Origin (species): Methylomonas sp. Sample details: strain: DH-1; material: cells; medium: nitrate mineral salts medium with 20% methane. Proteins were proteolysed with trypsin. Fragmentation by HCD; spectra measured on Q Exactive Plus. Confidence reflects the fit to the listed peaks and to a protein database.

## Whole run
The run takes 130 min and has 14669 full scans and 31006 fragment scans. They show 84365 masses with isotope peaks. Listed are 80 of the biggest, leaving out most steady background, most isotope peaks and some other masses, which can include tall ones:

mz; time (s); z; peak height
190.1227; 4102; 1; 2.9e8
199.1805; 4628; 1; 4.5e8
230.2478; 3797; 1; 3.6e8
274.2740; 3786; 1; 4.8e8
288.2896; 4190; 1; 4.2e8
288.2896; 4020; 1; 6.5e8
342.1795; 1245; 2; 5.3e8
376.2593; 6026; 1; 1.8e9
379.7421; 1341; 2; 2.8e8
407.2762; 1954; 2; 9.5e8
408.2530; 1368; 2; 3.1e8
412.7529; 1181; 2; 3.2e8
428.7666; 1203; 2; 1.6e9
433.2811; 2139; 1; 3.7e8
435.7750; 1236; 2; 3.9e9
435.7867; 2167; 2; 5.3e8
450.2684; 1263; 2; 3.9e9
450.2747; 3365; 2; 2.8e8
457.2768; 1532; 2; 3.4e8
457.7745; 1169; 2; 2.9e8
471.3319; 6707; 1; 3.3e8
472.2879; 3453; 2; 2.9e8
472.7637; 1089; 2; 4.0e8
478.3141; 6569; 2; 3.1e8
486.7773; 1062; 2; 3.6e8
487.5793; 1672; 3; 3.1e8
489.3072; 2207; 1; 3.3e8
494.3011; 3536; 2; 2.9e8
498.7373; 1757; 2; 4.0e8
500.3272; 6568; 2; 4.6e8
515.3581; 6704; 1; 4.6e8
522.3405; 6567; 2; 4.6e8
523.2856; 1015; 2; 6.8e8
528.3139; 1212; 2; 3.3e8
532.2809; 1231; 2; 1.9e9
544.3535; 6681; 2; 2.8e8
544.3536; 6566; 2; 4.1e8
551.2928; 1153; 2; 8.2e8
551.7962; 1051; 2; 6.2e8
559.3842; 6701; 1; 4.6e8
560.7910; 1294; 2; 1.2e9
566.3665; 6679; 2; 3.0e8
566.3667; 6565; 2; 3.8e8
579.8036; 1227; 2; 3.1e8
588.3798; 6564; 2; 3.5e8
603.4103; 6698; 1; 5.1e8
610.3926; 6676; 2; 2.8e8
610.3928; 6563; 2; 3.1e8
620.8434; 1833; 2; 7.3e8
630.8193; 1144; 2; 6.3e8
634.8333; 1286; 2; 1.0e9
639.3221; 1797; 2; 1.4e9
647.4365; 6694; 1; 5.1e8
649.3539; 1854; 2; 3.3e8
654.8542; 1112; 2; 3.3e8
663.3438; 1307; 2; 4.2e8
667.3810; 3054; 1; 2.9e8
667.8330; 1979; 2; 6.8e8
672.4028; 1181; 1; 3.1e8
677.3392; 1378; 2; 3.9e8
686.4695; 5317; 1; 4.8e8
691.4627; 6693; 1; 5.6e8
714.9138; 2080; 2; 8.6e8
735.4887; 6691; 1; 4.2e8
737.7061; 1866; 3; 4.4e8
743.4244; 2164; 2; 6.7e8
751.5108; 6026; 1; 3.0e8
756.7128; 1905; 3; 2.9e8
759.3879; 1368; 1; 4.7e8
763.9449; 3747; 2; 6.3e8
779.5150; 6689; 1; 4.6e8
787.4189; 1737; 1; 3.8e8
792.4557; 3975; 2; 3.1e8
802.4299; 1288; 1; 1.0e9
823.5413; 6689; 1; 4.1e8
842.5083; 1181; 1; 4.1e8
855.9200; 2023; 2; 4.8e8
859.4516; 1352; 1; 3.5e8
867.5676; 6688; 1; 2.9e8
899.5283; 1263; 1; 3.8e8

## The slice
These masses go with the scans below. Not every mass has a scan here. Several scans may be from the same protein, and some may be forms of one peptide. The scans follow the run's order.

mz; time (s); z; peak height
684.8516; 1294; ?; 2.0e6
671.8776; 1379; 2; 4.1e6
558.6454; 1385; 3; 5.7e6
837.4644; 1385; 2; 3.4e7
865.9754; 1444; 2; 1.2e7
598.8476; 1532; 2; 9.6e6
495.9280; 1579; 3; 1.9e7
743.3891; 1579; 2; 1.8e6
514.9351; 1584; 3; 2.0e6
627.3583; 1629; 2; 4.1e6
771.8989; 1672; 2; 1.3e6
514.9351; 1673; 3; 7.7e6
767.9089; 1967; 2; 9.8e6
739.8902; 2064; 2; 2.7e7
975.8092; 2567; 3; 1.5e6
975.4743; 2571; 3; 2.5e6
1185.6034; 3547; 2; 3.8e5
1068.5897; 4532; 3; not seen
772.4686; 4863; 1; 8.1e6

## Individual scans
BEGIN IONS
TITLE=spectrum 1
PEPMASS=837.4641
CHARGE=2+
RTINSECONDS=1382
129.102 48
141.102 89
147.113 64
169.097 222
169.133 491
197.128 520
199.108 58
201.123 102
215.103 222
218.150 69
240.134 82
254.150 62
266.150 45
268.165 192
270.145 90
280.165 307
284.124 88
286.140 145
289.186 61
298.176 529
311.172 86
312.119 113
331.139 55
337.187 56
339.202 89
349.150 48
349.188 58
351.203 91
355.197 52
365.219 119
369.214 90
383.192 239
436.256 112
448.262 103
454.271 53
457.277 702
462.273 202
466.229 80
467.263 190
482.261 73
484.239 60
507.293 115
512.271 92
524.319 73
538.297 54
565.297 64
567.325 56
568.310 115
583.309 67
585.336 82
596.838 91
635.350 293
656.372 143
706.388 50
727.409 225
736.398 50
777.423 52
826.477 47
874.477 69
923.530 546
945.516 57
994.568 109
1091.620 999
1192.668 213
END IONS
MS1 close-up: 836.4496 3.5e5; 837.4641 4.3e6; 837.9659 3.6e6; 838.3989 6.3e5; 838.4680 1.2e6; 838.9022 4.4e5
Hits:
- VDAPVTPAPVAAQPAAAK, confident, 99%
From: Copper oxidase (A1356_13240, A0A177NNE0, Methylomonas koyamae)
Labelled peaks: 129.102 is y1-H2O | 141.102 is int. AP-CO | 147.113 is y1 | 169.097 is int. AP | 169.133 is int. PV-CO | 197.128 is int. PV | 199.108 is int. TP | 201.123 is y2-NH3 | 215.103 is b2 | 218.150 is y2 | 240.134 is int. PAA | 266.150 is int. PAP | 268.165 is int. APV | 270.145 is int. TPA | 280.165 is int. PVT-H2O | 284.124 is int. DAP | 286.140 is b3 | 289.186 is y3 | 298.176 is int. PVT | 311.172 is int. PAAA | 339.202 is int. APVA | 355.197 is a4 | 365.219 is int. PAPV | 369.214 is int. APVT | 383.192 is b4 | 436.256 is int. PAPVA | 457.277 is y5 | 462.273 is y10^2 | 467.263 is int. PVAAQ | 482.261 is b5 | 507.293 is int. PAPVAA | 565.297 is b6-H2O | 568.310 is y6-NH3 | 583.309 is b6 | 585.336 is y6 | 596.838 is y13^2 | 656.372 is y7 | 727.409 is y8 | 826.477 is y9 | 923.530 is y10 | 994.568 is y11 | 1091.620 is y12 | 1192.668 is y13

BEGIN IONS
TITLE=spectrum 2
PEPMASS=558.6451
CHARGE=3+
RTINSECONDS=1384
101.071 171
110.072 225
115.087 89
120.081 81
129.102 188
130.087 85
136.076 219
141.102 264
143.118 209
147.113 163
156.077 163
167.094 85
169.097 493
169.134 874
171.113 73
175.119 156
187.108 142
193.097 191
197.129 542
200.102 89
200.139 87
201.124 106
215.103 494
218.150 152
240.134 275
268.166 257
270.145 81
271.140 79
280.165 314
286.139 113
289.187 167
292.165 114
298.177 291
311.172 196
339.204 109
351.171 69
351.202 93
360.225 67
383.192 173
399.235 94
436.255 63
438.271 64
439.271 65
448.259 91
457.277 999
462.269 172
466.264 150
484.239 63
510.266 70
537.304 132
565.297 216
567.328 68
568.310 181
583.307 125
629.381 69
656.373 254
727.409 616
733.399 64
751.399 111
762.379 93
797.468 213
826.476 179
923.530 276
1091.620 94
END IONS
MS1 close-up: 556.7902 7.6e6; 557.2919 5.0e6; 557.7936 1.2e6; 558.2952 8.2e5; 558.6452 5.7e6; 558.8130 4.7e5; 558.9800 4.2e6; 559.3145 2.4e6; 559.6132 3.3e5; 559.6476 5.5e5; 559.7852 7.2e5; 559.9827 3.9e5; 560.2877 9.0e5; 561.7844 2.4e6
The same neutral mass as scan 1, in a different charge state and at about the same time. The peaks in common include that scan's y3, y5, y7, y8, y9, y10, y10^2 and y12.
Hits:
- VDAPVTPAPVAAQPAAAK, confident, 99%
From: Copper oxidase (A1356_13240, A0A177NNE0, Methylomonas koyamae)
Labelled peaks: 101.071 is imm(Q) | 129.102 is y1-H2O | 130.087 is y1-NH3 | 141.102 is int. AP-CO | 143.118 is int. VA-CO | 147.113 is y1 | 169.097 is int. AP | 169.134 is int. PV-CO | 171.113 is int. VA | 187.108 is a2 | 197.129 is int. PV | 200.102 is int. AQ | 200.139 is y2-H2O | 201.124 is y2-NH3 | 215.103 is b2 | 218.150 is y2 | 240.134 is int. PAA | 268.166 is int. APV | 270.145 is int. TPA | 271.140 is int. AAQ | 280.165 is int. PVT-H2O | 286.139 is b3 | 289.187 is y3 | 298.177 is int. PVT | 311.172 is int. PAAA | 339.204 is int. APVA | 360.225 is y4 | 383.192 is b4 | 436.255 is int. PAPVA | 457.277 is y5 | 462.269 is y10^2 | 466.264 is int. PVTPA | 565.297 is b6-H2O | 568.310 is y6-NH3 | 583.307 is b6 | 656.373 is y7 | 727.409 is y8 | 751.399 is b8 | 826.476 is y9 | 923.530 is y10 | 1091.620 is y12

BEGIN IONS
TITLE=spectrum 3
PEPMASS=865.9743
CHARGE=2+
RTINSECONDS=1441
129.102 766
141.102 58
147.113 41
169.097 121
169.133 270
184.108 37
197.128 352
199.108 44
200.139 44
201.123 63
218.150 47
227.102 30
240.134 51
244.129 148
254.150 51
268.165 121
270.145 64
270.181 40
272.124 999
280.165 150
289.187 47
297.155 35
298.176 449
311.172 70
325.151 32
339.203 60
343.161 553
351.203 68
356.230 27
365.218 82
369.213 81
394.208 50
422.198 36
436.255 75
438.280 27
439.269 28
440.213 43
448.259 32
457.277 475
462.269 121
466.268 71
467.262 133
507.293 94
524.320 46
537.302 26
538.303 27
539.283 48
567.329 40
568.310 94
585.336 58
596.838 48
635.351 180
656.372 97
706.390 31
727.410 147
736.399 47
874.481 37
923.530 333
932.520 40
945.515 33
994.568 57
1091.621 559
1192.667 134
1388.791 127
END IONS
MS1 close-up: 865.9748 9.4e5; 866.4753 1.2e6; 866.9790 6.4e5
Compared with scan 1, the neutral mass is about 57.02 Da heavier. Shared peaks include that scan's y7, y8, y10, y10^2, y11, y12, y13 and y13^2. Shifted by that mass: that scan's b2 to 272.124, b3 to 343.161, b4 to 440.213, b5 to 539.283.
Hits:
- [+57.0215]-VDAPVTPAPVAAQPAAAK, likely, 70%
From: Copper oxidase (A1356_13240, A0A177NNE0, Methylomonas koyamae), if the peptide is right
Labelled peaks: 129.102 is a1 | 141.102 is int. AP-CO | 147.113 is y1 | 169.097 is int. AP | 169.133 is int. PV-CO | 197.128 is int. PV | 199.108 is int. TP | 200.139 is y2-H2O | 201.123 is y2-NH3 | 218.150 is y2 | 240.134 is int. PAA | 244.129 is a2 | 268.165 is int. APV | 270.145 is int. TPA | 272.124 is b2 | 280.165 is int. PVT-H2O | 289.187 is y3 | 297.155 is int. AQP | 298.176 is int. PVT | 311.172 is int. PAAA | 325.151 is b3-H2O | 339.203 is int. APVA | 343.161 is b3 | 365.218 is int. PAPV | 369.213 is int. APVT | 436.255 is int. PAPVA | 440.213 is b4 | 457.277 is y5 | 462.269 is y10^2 | 466.268 is int. PVTPA | 467.262 is int. PVAAQ | 507.293 is int. PAPVAA | 539.283 is b5 | 568.310 is y6-NH3 | 585.336 is y6 | 596.838 is y13^2 | 656.372 is y7 | 727.410 is y8 | 923.530 is y10 | 994.568 is y11 | 1091.621 is y12 | 1192.667 is y13 | 1388.791 is y15

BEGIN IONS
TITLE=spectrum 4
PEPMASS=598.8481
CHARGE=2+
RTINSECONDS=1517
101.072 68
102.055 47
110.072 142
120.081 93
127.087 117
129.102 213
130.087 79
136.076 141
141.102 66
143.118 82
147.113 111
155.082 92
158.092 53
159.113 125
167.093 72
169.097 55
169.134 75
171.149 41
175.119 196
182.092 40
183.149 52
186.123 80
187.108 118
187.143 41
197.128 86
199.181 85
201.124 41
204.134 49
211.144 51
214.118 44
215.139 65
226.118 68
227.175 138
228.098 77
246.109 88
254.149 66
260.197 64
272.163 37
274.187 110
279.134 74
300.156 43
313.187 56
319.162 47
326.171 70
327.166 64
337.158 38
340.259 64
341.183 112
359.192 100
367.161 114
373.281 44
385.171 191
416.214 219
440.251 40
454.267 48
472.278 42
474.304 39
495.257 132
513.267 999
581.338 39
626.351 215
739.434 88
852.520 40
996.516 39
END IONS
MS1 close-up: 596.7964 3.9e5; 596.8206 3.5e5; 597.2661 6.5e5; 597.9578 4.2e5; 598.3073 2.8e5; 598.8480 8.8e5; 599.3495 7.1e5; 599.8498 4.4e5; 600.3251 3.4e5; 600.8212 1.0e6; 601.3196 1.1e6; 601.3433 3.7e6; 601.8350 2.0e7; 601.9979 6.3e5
Hits:
- VSGTLILPPGDK, confident, 98%
From: Copper oxidase (A1356_13240, A0A177NNE0, Methylomonas koyamae)
Labelled peaks: 129.102 is y1-H2O | 130.087 is y1-NH3 | 147.113 is y1 | 159.113 is a2 | 169.097 is b2-H2O | 187.108 is b2 | 226.118 is b3-H2O | 228.098 is int. SGT-H2O | 246.109 is int. SGT | 254.149 is int. GTL-H2O | 272.163 is int. GTL | 319.162 is y3 | 327.166 is b4-H2O | 340.259 is int. LIL | 359.192 is int. SGTL | 367.161 is int. PPGD | 416.214 is y4 | 440.251 is b5-H2O | 495.257 is y5-H2O | 513.267 is y5 | 626.351 is y6 | 739.434 is y7 | 852.520 is y8

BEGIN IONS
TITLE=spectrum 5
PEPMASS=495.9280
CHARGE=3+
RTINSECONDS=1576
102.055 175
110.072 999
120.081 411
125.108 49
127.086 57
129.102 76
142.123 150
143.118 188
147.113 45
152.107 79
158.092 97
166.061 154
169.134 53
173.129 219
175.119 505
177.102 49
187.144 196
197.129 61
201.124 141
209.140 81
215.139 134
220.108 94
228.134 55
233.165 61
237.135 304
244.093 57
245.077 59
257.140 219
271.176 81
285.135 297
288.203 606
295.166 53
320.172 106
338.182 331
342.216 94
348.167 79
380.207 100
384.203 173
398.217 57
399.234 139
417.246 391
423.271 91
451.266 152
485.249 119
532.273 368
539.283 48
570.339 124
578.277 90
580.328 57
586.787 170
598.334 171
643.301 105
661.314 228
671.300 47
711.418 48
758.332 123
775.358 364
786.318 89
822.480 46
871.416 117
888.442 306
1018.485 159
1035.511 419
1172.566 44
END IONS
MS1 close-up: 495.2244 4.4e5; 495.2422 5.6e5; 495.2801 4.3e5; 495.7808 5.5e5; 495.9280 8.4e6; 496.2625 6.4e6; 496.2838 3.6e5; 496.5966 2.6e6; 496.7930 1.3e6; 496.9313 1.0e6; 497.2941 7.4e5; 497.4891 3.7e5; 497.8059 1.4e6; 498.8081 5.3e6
Hits:
- LTVHFINEDEIR, confident, 99%
From: Copper oxidase (A1356_13240, A0A177NNE0, Methylomonas koyamae)
Labelled peaks: 102.055 is imm(E) | 110.072 is imm(H) | 120.081 is imm(F) | 158.092 is y1-NH3 | 173.129 is int. TV-CO | 175.119 is y1 | 187.144 is a2 | 197.129 is b2-H2O | 201.124 is int. TV | 209.140 is int. VH-CO | 215.139 is b2 | 228.134 is int. IN | 237.135 is int. VH | 244.093 is int. NE | 245.077 is int. ED | 257.140 is int. HF-CO | 271.176 is y2-NH3 | 285.135 is int. HF | 288.203 is y2 | 320.172 is int. TVH-H2O | 338.182 is int. TVH | 384.203 is int. VHF | 398.217 is int. HFI | 399.234 is y3-H2O | 417.246 is y3 | 423.271 is a4 | 451.266 is b4 | 485.249 is int. TVHF | 532.273 is y4 | 570.339 is a5 | 578.277 is y9-NH3^2 | 580.328 is b5-H2O | 586.787 is y9^2 | 598.334 is b5 | 643.301 is y5-H2O | 661.314 is y5 | 711.418 is b6 | 758.332 is y6-NH3 | 775.358 is y6 | 871.416 is y7-NH3 | 888.442 is y7 | 1018.485 is y8-NH3 | 1035.511 is y8 | 1172.566 is y9

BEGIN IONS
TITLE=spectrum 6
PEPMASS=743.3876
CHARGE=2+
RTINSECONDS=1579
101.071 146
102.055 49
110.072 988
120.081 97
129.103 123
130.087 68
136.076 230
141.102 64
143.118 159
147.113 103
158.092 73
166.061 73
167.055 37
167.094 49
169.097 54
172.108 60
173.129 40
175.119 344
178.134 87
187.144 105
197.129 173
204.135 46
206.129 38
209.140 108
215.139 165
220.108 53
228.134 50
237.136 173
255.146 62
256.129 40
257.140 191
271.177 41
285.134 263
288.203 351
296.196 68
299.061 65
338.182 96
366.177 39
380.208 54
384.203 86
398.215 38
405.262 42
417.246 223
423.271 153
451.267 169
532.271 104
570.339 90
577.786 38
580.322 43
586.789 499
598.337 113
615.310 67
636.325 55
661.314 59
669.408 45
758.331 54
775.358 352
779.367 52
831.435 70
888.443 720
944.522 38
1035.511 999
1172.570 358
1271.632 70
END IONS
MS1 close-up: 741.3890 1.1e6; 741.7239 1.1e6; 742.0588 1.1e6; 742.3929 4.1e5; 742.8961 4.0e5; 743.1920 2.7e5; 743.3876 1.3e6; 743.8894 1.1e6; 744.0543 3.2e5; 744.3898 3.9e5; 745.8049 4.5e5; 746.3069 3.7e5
Same neutral mass as scan 5, in a different charge state and at about the same time. Recurring here: scan 5's y3, y4, y5, y6, y7, y8, y9 and y9^2.
Hits:
- LTVHFINEDEIR, confident, 99%
From: Copper oxidase (A1356_13240, A0A177NNE0, Methylomonas koyamae)
Labelled peaks: 102.055 is imm(E) | 110.072 is imm(H) | 120.081 is imm(F) | 158.092 is y1-NH3 | 175.119 is y1 | 187.144 is a2 | 197.129 is b2-H2O | 209.140 is int. VH-CO | 215.139 is b2 | 228.134 is int. IN | 237.136 is int. VH | 257.140 is int. HF-CO | 271.177 is y2-NH3 | 285.134 is int. HF | 288.203 is y2 | 296.196 is b3-H2O | 338.182 is int. TVH | 384.203 is int. VHF | 417.246 is y3 | 423.271 is a4 | 451.267 is b4 | 532.271 is y4 | 570.339 is a5 | 577.786 is y9-H2O^2 | 580.322 is b5-H2O | 586.789 is y9^2 | 598.337 is b5 | 636.325 is y10^2 | 661.314 is y5 | 758.331 is y6-NH3 | 775.358 is y6 | 888.443 is y7 | 1035.511 is y8 | 1172.570 is y9 | 1271.632 is y10

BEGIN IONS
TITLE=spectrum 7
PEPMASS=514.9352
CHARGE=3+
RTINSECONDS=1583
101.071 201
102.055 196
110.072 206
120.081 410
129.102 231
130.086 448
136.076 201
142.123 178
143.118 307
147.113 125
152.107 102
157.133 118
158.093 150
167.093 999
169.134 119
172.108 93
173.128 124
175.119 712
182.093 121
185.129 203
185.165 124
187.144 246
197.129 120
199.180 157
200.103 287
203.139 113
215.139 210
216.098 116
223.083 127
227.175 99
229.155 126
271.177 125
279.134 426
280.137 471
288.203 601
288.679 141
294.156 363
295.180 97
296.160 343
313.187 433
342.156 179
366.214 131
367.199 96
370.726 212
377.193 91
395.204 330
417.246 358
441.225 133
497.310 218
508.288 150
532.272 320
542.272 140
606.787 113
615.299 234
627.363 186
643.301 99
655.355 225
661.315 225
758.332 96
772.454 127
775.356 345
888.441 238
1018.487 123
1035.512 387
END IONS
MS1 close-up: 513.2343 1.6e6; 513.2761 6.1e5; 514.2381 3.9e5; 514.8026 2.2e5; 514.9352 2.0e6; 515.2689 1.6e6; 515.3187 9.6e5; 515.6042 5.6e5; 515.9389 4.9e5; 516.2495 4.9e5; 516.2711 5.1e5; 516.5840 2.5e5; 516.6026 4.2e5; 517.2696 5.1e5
Relative to scan 5, this peptide measures about 57.02 Da heavier. The peaks in common include scan 5's y1, y2, y3, y4, y5, y6, y7 and y8. Shifted by that mass, divided by the ion's charge: that scan's b4 to 508.288, b5 to 655.355, y9^2 to 615.299.
Hits:
- LTVH[+57.0215]FINEDEIR, probable, 90%
From: Copper oxidase (A1356_13240, A0A177NNE0, Methylomonas koyamae)
Labelled peaks: 102.055 is imm(E) | 110.072 is imm(H) | 120.081 is imm(F) | 158.093 is y1-NH3 | 175.119 is y1 | 187.144 is a2 | 197.129 is b2-H2O | 215.139 is b2 | 271.177 is y2-NH3 | 288.203 is y2 | 377.193 is int. TVH[+57.0215]-H2O | 395.204 is int. TVH[+57.0215] | 417.246 is y3 | 441.225 is int. VH[+57.0215]F | 508.288 is b4 | 532.272 is y4 | 542.272 is int. TVH[+57.0215]F | 606.787 is y9-NH3^2 | 615.299 is y9^2 | 627.363 is a5 | 643.301 is y5-H2O | 655.355 is b5 | 661.315 is y5 | 758.332 is y6-NH3 | 775.356 is y6 | 888.441 is y7 | 1018.487 is y8-NH3 | 1035.512 is y8

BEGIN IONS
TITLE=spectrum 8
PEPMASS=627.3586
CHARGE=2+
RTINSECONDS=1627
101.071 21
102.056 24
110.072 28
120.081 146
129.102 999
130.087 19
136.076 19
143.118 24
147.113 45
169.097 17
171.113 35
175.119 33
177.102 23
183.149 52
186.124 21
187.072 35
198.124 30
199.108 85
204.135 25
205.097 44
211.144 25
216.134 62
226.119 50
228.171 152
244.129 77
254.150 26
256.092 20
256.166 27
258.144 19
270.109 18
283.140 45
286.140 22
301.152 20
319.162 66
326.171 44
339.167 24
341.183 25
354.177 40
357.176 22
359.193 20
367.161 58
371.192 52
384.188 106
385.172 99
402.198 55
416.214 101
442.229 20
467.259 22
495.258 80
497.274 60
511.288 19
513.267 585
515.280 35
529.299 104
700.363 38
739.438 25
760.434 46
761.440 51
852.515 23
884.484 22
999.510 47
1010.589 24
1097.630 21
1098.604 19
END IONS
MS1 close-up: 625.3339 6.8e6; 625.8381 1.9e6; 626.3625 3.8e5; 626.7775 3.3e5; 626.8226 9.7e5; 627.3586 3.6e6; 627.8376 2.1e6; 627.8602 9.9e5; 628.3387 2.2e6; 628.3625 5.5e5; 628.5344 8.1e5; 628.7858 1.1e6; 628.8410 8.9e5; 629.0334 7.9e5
Relative to scan 4, this peptide measures about 57.02 Da heavier. Recurring here: that scan's y1, y3, y4, y5, y7 and y8. Moved by the same mass: that scan's b2 to 244.129.
Hits:
- [+57.0215]-VSGTLILPPGDK, probable, 90%
From: Copper oxidase (A1356_13240, A0A177NNE0, Methylomonas koyamae)
Labelled peaks: 129.102 is a1 | 130.087 is y1-NH3 | 147.113 is y1 | 183.149 is int. LP-CO | 211.144 is int. LP | 216.134 is a2 | 226.119 is b2-H2O | 244.129 is b2 | 270.109 is int. PGD | 283.140 is b3-H2O | 301.152 is b3 | 319.162 is y3 | 359.193 is int. SGTL | 367.161 is int. PPGD | 384.188 is b4-H2O | 402.198 is b4 | 416.214 is y4 | 495.258 is y5-H2O | 497.274 is b5-H2O | 513.267 is y5 | 515.280 is b5 | 739.438 is y7 | 852.515 is y8 | 1010.589 is y10 | 1097.630 is y11

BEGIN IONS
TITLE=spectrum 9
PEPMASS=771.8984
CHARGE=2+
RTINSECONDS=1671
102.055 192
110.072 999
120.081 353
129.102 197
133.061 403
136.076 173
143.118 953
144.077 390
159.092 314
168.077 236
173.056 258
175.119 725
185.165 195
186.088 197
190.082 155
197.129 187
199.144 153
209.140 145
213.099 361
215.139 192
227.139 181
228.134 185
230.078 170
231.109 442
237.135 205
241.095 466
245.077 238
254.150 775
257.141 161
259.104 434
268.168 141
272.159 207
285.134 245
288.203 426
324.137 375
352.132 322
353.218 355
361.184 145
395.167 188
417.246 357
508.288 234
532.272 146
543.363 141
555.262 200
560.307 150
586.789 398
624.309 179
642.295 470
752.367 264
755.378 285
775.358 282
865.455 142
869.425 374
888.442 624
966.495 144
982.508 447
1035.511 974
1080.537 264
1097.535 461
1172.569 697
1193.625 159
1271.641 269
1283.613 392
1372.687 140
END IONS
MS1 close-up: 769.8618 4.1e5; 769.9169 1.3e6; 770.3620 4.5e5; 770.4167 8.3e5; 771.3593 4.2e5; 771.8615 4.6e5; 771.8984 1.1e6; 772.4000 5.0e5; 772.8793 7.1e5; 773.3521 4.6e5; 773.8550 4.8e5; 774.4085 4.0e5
Same neutral mass as scan 7, in a different charge state. A modification may sit on another residue here, which would move the fragments between the two sites. Recurring here: that scan's b4, y1, y2, y3, y4, y6, y7 and y8.
Hits:
- [+57.0215]-LTVHFINEDEIR, probable, 85%
From: Copper oxidase (A1356_13240, A0A177NNE0, Methylomonas koyamae)
Labelled peaks: 102.055 is imm(E) | 110.072 is imm(H) | 120.081 is imm(F) | 143.118 is a1 | 175.119 is y1 | 209.140 is int. VH-CO | 228.134 is int. IN | 237.135 is int. VH | 245.077 is int. ED | 254.150 is b2-H2O | 257.141 is int. HF-CO | 272.159 is b2 | 285.134 is int. HF | 288.203 is y2 | 353.218 is b3-H2O | 417.246 is y3 | 508.288 is b4 | 532.272 is y4 | 555.262 is b9-NH3^2 | 586.789 is y9^2 | 775.358 is y6 | 865.455 is b7-NH3 | 888.442 is y7 | 1035.511 is y8 | 1172.569 is y9 | 1271.641 is y10 | 1372.687 is y11

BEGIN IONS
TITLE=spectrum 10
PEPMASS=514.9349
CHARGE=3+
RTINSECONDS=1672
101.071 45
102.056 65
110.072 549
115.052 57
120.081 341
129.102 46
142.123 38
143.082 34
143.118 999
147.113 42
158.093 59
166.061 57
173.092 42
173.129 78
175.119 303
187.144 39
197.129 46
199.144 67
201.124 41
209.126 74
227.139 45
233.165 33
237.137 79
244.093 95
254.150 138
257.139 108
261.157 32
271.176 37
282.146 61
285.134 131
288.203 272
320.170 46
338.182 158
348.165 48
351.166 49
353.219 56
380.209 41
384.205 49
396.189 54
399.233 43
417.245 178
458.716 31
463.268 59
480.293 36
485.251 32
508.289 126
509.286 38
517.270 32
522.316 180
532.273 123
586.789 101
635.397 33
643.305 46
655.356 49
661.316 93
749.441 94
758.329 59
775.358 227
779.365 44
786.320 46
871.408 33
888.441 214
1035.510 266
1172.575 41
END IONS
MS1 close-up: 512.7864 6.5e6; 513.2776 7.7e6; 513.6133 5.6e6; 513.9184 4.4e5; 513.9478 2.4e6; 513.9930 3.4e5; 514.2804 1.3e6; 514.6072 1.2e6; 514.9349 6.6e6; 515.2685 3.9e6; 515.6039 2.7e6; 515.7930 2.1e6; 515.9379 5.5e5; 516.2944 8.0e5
Same neutral mass as scan 9, at another charge and at about the same time. The peaks in common include scan 9's y2, y3, y4, y6, y7, y8, y9 and y9^2.
Hits:
- [+57.0215]-LTVHFINEDEIR, likely, 75%
From: Copper oxidase (A1356_13240, A0A177NNE0, Methylomonas koyamae), if the peptide is right
Labelled peaks: 102.056 is imm(E) | 110.072 is imm(H) | 120.081 is imm(F) | 143.118 is a1 | 158.093 is y1-NH3 | 173.129 is int. TV-CO | 175.119 is y1 | 201.124 is int. TV | 209.126 is y3^2 | 237.137 is int. VH | 244.093 is int. NE | 254.150 is b2-H2O | 257.139 is int. HF-CO | 271.176 is y2-NH3 | 285.134 is int. HF | 288.203 is y2 | 320.170 is int. TVH-H2O | 338.182 is int. TVH | 353.219 is b3-H2O | 384.205 is int. VHF | 399.233 is y3-H2O | 417.245 is y3 | 480.293 is a4 | 485.251 is int. TVHF | 508.289 is b4 | 532.273 is y4 | 586.789 is y9^2 | 643.305 is y5-H2O | 655.356 is b5 | 661.316 is y5 | 758.329 is y6-NH3 | 775.358 is y6 | 871.408 is y7-NH3 | 888.441 is y7 | 1035.510 is y8 | 1172.575 is y9

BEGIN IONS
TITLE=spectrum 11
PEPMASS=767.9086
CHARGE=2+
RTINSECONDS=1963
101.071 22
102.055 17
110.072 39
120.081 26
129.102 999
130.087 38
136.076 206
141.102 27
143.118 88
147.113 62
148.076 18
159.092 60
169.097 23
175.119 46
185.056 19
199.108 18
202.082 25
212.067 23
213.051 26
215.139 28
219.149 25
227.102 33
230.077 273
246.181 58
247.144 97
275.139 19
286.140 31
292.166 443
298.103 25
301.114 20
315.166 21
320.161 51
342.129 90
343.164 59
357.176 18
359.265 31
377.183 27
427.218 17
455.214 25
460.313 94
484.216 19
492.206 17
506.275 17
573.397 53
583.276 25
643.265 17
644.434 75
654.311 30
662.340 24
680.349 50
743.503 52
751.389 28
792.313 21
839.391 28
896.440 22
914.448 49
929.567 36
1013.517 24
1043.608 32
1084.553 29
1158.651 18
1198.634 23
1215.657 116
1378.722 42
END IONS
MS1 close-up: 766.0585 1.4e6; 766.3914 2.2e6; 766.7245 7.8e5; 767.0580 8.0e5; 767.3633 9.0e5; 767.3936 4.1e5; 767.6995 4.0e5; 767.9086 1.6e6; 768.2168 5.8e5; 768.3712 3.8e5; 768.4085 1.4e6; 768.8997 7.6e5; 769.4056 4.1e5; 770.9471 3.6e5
Hits:
- [+57.0215]-VYGDNGEVALTLVK, probable, 90%
From: Na(+)-translocating NADH-quinone reductase subunit C (nqrC, A0A291IKB9, Methylomonas koyamae)
Labelled peaks: 102.055 is imm(E) | 129.102 is a1 | 130.087 is y1-NH3 | 136.076 is imm(Y) | 147.113 is y1 | 202.082 is int. DN-CO | 215.139 is int. LT | 230.077 is int. DN | 246.181 is y2 | 286.140 is int. GEV | 292.166 is a2 | 301.114 is int. NGE | 320.161 is b2 | 357.176 is int. GEVA | 359.265 is y3 | 377.183 is b3 | 460.313 is y4 | 492.206 is b4 | 573.397 is y5 | 644.434 is y6 | 743.503 is y7 | 792.313 is b7 | 929.567 is y9 | 1043.608 is y10 | 1198.634 is y12-NH3 | 1215.657 is y12 | 1378.722 is y13

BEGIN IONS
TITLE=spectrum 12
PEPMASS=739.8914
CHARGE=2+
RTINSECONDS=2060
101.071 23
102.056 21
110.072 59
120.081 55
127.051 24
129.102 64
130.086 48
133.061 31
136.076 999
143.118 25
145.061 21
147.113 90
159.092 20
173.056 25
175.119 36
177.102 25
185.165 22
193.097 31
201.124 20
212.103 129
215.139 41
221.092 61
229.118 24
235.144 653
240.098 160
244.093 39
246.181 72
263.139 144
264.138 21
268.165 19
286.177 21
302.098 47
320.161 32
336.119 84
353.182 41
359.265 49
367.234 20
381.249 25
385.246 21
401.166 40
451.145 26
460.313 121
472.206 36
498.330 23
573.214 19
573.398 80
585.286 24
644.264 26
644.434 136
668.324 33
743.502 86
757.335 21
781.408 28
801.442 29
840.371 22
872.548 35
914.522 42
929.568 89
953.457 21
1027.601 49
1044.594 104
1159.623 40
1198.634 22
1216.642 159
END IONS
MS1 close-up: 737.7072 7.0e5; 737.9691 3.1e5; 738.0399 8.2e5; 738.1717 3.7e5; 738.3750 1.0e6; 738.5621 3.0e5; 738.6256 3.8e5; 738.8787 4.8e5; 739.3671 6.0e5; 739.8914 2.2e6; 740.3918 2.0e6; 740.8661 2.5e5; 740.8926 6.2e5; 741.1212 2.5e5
Relative to scan 11, the neutral mass is about 56.03 Da lighter. The peaks in common include scan 11's y1, y2, y3, y4, y5, y6, y7 and y9. Shifted by that mass: scan 11's y12 to 1159.623 (y11 here).
Hits:
- VYGDN[+0.9840]GEVALTLVK, confident, 99%
From: Na(+)-translocating NADH-quinone reductase subunit C (nqrC, A0A291IKB9, Methylomonas koyamae)
Labelled peaks: 102.056 is imm(E) | 129.102 is y1-H2O | 130.086 is y1-NH3 | 136.076 is imm(Y) | 145.061 is int. GD-CO | 147.113 is y1 | 173.056 is int. GD | 193.097 is int. YG-CO | 201.124 is int. EV-CO | 215.139 is int. LT | 221.092 is int. YG | 229.118 is int. EV | 235.144 is a2 | 246.181 is y2 | 263.139 is b2 | 268.165 is int. ALT-H2O | 286.177 is int. ALT | 302.098 is int. N[+0.9840]GE | 320.161 is b3 | 336.119 is int. YGD | 359.265 is y3 | 385.246 is int. VALT | 401.166 is int. N[+0.9840]GEV | 451.145 is int. YGDN[+0.9840] | 460.313 is y4 | 573.398 is y5 | 644.434 is y6 | 743.502 is y7 | 872.548 is y8 | 929.568 is y9 | 1044.594 is y10 | 1159.623 is y11 | 1198.634 is y12-H2O | 1216.642 is y12

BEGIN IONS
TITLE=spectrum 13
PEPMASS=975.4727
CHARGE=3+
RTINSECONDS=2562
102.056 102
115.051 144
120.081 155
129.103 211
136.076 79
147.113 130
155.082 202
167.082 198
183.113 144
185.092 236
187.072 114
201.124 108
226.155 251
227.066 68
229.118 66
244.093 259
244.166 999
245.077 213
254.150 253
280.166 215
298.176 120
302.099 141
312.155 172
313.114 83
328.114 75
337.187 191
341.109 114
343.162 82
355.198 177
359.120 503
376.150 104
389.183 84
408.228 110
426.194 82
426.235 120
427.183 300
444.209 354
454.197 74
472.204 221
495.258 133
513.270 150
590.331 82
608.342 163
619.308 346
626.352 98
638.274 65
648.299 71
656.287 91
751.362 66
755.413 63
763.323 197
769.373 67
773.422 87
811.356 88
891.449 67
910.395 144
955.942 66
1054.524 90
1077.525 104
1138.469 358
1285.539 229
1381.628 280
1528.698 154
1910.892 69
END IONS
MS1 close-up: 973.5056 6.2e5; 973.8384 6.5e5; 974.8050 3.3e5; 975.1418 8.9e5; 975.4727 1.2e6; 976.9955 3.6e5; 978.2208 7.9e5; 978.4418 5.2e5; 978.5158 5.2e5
Hits:
- GGEDLPSIPGVTASIFPDDYSGKPYDPK with an M+2 precursor, probable, 90%
From: Copper oxidase (A1356_13240, A0A177NNE0, Methylomonas koyamae)
Labelled peaks: 102.056 is imm(E) | 115.051 is b2 | 120.081 is imm(F) | 129.103 is y1-H2O | 136.076 is imm(Y) | 147.113 is y1 | 226.155 is y2-H2O | 244.093 is b3 | 244.166 is y2 | 254.150 is int. PGV | 280.166 is int. LPS-H2O | 298.176 is int. LPS | 302.099 is int. GED | 328.114 is int. PDD | 341.109 is b4-H2O | 355.198 is int. SIPG | 359.120 is b4 | 376.150 is int. PYD | 426.235 is int. PGVTA | 444.209 is a5 | 454.197 is b5-H2O | 472.204 is b5 | 513.270 is int. PGVTAS | 619.308 is y5 | 638.274 is b7-H2O | 656.287 is b7 | 751.362 is b8-H2O | 769.373 is b8 | 891.449 is y8 | 1054.524 is y9 | 1077.525 is y20^2 | 1381.628 is y12 | 1528.698 is y13

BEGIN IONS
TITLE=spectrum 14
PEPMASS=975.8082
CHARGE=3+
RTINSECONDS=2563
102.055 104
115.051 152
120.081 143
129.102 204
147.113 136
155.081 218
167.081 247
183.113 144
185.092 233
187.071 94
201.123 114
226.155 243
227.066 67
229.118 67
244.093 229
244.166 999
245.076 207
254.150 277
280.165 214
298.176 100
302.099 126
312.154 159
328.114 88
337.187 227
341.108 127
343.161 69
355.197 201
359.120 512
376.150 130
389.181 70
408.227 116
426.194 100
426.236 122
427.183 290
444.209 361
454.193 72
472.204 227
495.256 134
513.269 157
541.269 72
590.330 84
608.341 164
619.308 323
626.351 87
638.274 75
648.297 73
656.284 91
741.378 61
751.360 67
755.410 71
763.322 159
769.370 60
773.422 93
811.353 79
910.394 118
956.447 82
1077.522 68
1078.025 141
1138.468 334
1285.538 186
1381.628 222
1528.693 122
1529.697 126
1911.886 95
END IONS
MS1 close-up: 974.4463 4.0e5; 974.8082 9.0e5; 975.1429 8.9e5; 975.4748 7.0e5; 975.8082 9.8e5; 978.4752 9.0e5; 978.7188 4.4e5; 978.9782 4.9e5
Hits:
- GGEDLPSIPGVTASIFPDDYSGKPYDPK with an M+3 precursor, probable, 90%
From: Copper oxidase (A1356_13240, A0A177NNE0, Methylomonas koyamae)
Labelled peaks: 102.055 is imm(E) | 115.051 is b2 | 120.081 is imm(F) | 129.102 is y1-H2O | 147.113 is y1 | 226.155 is y2-H2O | 244.093 is b3 | 244.166 is y2 | 254.150 is int. PGV | 280.165 is int. LPS-H2O | 298.176 is int. LPS | 302.099 is int. GED | 328.114 is int. PDD | 341.108 is b4-H2O | 355.197 is int. SIPG | 359.120 is b4 | 376.150 is int. PYD | 426.236 is int. PGVTA | 444.209 is a5 | 454.193 is b5-H2O | 472.204 is b5 | 513.269 is int. PGVTAS | 619.308 is y5 | 638.274 is b7-H2O | 656.284 is b7 | 741.378 is a8 | 751.360 is b8-H2O | 769.370 is b8 | 1077.522 is y20^2 | 1078.025 is y20^2 M+1 | 1381.628 is y12 | 1528.693 is y13 | 1529.697 is y13 M+1

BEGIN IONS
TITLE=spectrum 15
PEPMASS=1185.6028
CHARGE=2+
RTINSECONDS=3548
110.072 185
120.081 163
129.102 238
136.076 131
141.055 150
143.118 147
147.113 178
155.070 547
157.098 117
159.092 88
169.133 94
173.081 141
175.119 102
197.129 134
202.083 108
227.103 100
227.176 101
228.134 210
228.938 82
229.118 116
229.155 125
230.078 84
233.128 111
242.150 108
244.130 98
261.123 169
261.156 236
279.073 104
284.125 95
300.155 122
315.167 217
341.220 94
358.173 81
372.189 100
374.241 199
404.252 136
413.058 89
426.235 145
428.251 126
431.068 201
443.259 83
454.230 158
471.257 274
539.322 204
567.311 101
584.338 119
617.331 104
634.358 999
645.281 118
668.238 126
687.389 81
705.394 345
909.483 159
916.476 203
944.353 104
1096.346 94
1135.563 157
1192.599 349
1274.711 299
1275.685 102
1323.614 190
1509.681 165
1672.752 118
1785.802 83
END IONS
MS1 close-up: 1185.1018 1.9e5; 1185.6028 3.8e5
Hits:
- GVSNLILYWMGPEGFAPYLNK with an M+1 precursor, confident, 99%
From: Na(+)-translocating NADH-quinone reductase subunit C (nqrC, A0A291IKB9, Methylomonas koyamae)
Labelled peaks: 120.081 is imm(F) | 129.102 is a2 | 136.076 is imm(Y) | 147.113 is y1 | 157.098 is b2 | 159.092 is imm(W) | 202.083 is int. SN | 227.103 is int. PE | 227.176 is int. LI | 228.134 is int. NL | 233.128 is int. PY-CO | 244.130 is b3 | 261.123 is int. PY | 261.156 is y2 | 284.125 is int. GPE | 315.167 is int. SNL | 341.220 is int. NLI | 358.173 is b4 | 374.241 is y3 | 428.251 is int. SNLI | 443.259 is a5 | 454.230 is b5-NH3 | 471.257 is b5 | 567.311 is b6-NH3 | 584.338 is b6 | 617.331 is y5-NH3 | 634.358 is y5 | 705.394 is y6 | 909.483 is y8 | 1192.599 is y11

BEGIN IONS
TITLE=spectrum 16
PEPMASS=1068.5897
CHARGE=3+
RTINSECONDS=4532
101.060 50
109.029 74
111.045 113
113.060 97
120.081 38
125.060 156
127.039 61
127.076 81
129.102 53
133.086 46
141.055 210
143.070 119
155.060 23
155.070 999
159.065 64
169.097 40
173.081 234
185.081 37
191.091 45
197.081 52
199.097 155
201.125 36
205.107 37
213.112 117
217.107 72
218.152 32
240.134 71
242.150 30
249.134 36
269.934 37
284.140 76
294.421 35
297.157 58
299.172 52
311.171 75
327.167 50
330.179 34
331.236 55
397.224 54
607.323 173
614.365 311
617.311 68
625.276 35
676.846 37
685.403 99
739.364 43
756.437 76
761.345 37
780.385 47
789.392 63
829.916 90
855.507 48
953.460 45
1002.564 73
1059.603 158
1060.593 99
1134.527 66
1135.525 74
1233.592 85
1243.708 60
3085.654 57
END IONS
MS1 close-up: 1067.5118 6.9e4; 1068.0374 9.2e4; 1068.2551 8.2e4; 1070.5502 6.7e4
Hits:
- AAPAPAQPDDSIVSGVTVIGLAIGFVAAPWLAK with an M+1 precursor, probable, 90%
From: Copper oxidase (A1356_13240, A0A177NNE0, Methylomonas koyamae)
Labelled peaks: 120.081 is imm(F) | 129.102 is y1-H2O | 201.125 is y2-NH3 | 218.152 is y2 | 240.134 is b3 | 242.150 is int. GLA | 297.157 is int. PAQ | 299.172 is y5-NH3^2 | 311.171 is b4 | 331.236 is y3 | 397.224 is int. PWL | 607.323 is b7 | 614.365 is y5 | 685.403 is y6 | 756.437 is y7 | 855.507 is y8 | 1002.564 is y9 | 1059.603 is y10 | 1134.527 is b12 | 1135.525 is b12 M+1 | 1233.592 is b13 | 1243.708 is y12

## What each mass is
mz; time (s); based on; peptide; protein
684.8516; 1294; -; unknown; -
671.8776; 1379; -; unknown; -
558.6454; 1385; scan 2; VDAPVTPAPVAAQPAAAK; Copper oxidase (A0A177NNE0)
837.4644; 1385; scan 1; VDAPVTPAPVAAQPAAAK; Copper oxidase (A0A177NNE0)
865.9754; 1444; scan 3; [+57.0215]-VDAPVTPAPVAAQPAAAK (uncertain); Copper oxidase (A0A177NNE0), if the peptide is right
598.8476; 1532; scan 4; VSGTLILPPGDK; Copper oxidase (A0A177NNE0)
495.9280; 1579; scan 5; LTVHFINEDEIR; Copper oxidase (A0A177NNE0)
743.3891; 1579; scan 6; LTVHFINEDEIR; Copper oxidase (A0A177NNE0)
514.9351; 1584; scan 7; LTVH[+57.0215]FINEDEIR; Copper oxidase (A0A177NNE0)
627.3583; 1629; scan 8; [+57.0215]-VSGTLILPPGDK; Copper oxidase (A0A177NNE0)
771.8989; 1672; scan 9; [+57.0215]-LTVHFINEDEIR; Copper oxidase (A0A177NNE0)
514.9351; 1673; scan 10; [+57.0215]-LTVHFINEDEIR (uncertain); Copper oxidase (A0A177NNE0), if the peptide is right
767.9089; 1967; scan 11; [+57.0215]-VYGDNGEVALTLVK; nqrC
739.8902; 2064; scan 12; VYGDN[+0.9840]GEVALTLVK; nqrC
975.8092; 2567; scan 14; GGEDLPSIPGVTASIFPDDYSGKPYDPK with an M+3 precursor; Copper oxidase (A0A177NNE0)
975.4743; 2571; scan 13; GGEDLPSIPGVTASIFPDDYSGKPYDPK with an M+2 precursor; Copper oxidase (A0A177NNE0)
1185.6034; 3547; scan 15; GVSNLILYWMGPEGFAPYLNK with an M+1 precursor; nqrC
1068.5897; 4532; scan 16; AAPAPAQPDDSIVSGVTVIGLAIGFVAAPWLAK with an M+1 precursor; Copper oxidase (A0A177NNE0)
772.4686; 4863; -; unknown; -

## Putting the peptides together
- Scans 1, 2, 4, 5, 6, 7, 8, 9, 13, 14 and 16: 5 peptides of Copper oxidase (A1356_13240, A0A177NNE0, Methylomonas koyamae). These scans cover residues 99-110, 138-149 and 174-252 of its 299 residues. Scans 3 and 10 may belong here too.
- Scans 11, 12 and 15: 2 peptides of Na(+)-translocating NADH-quinone reductase subunit C (nqrC, A0A291IKB9, Methylomonas koyamae). These scans cover residues 222-235 and 261-281 of its 286 residues.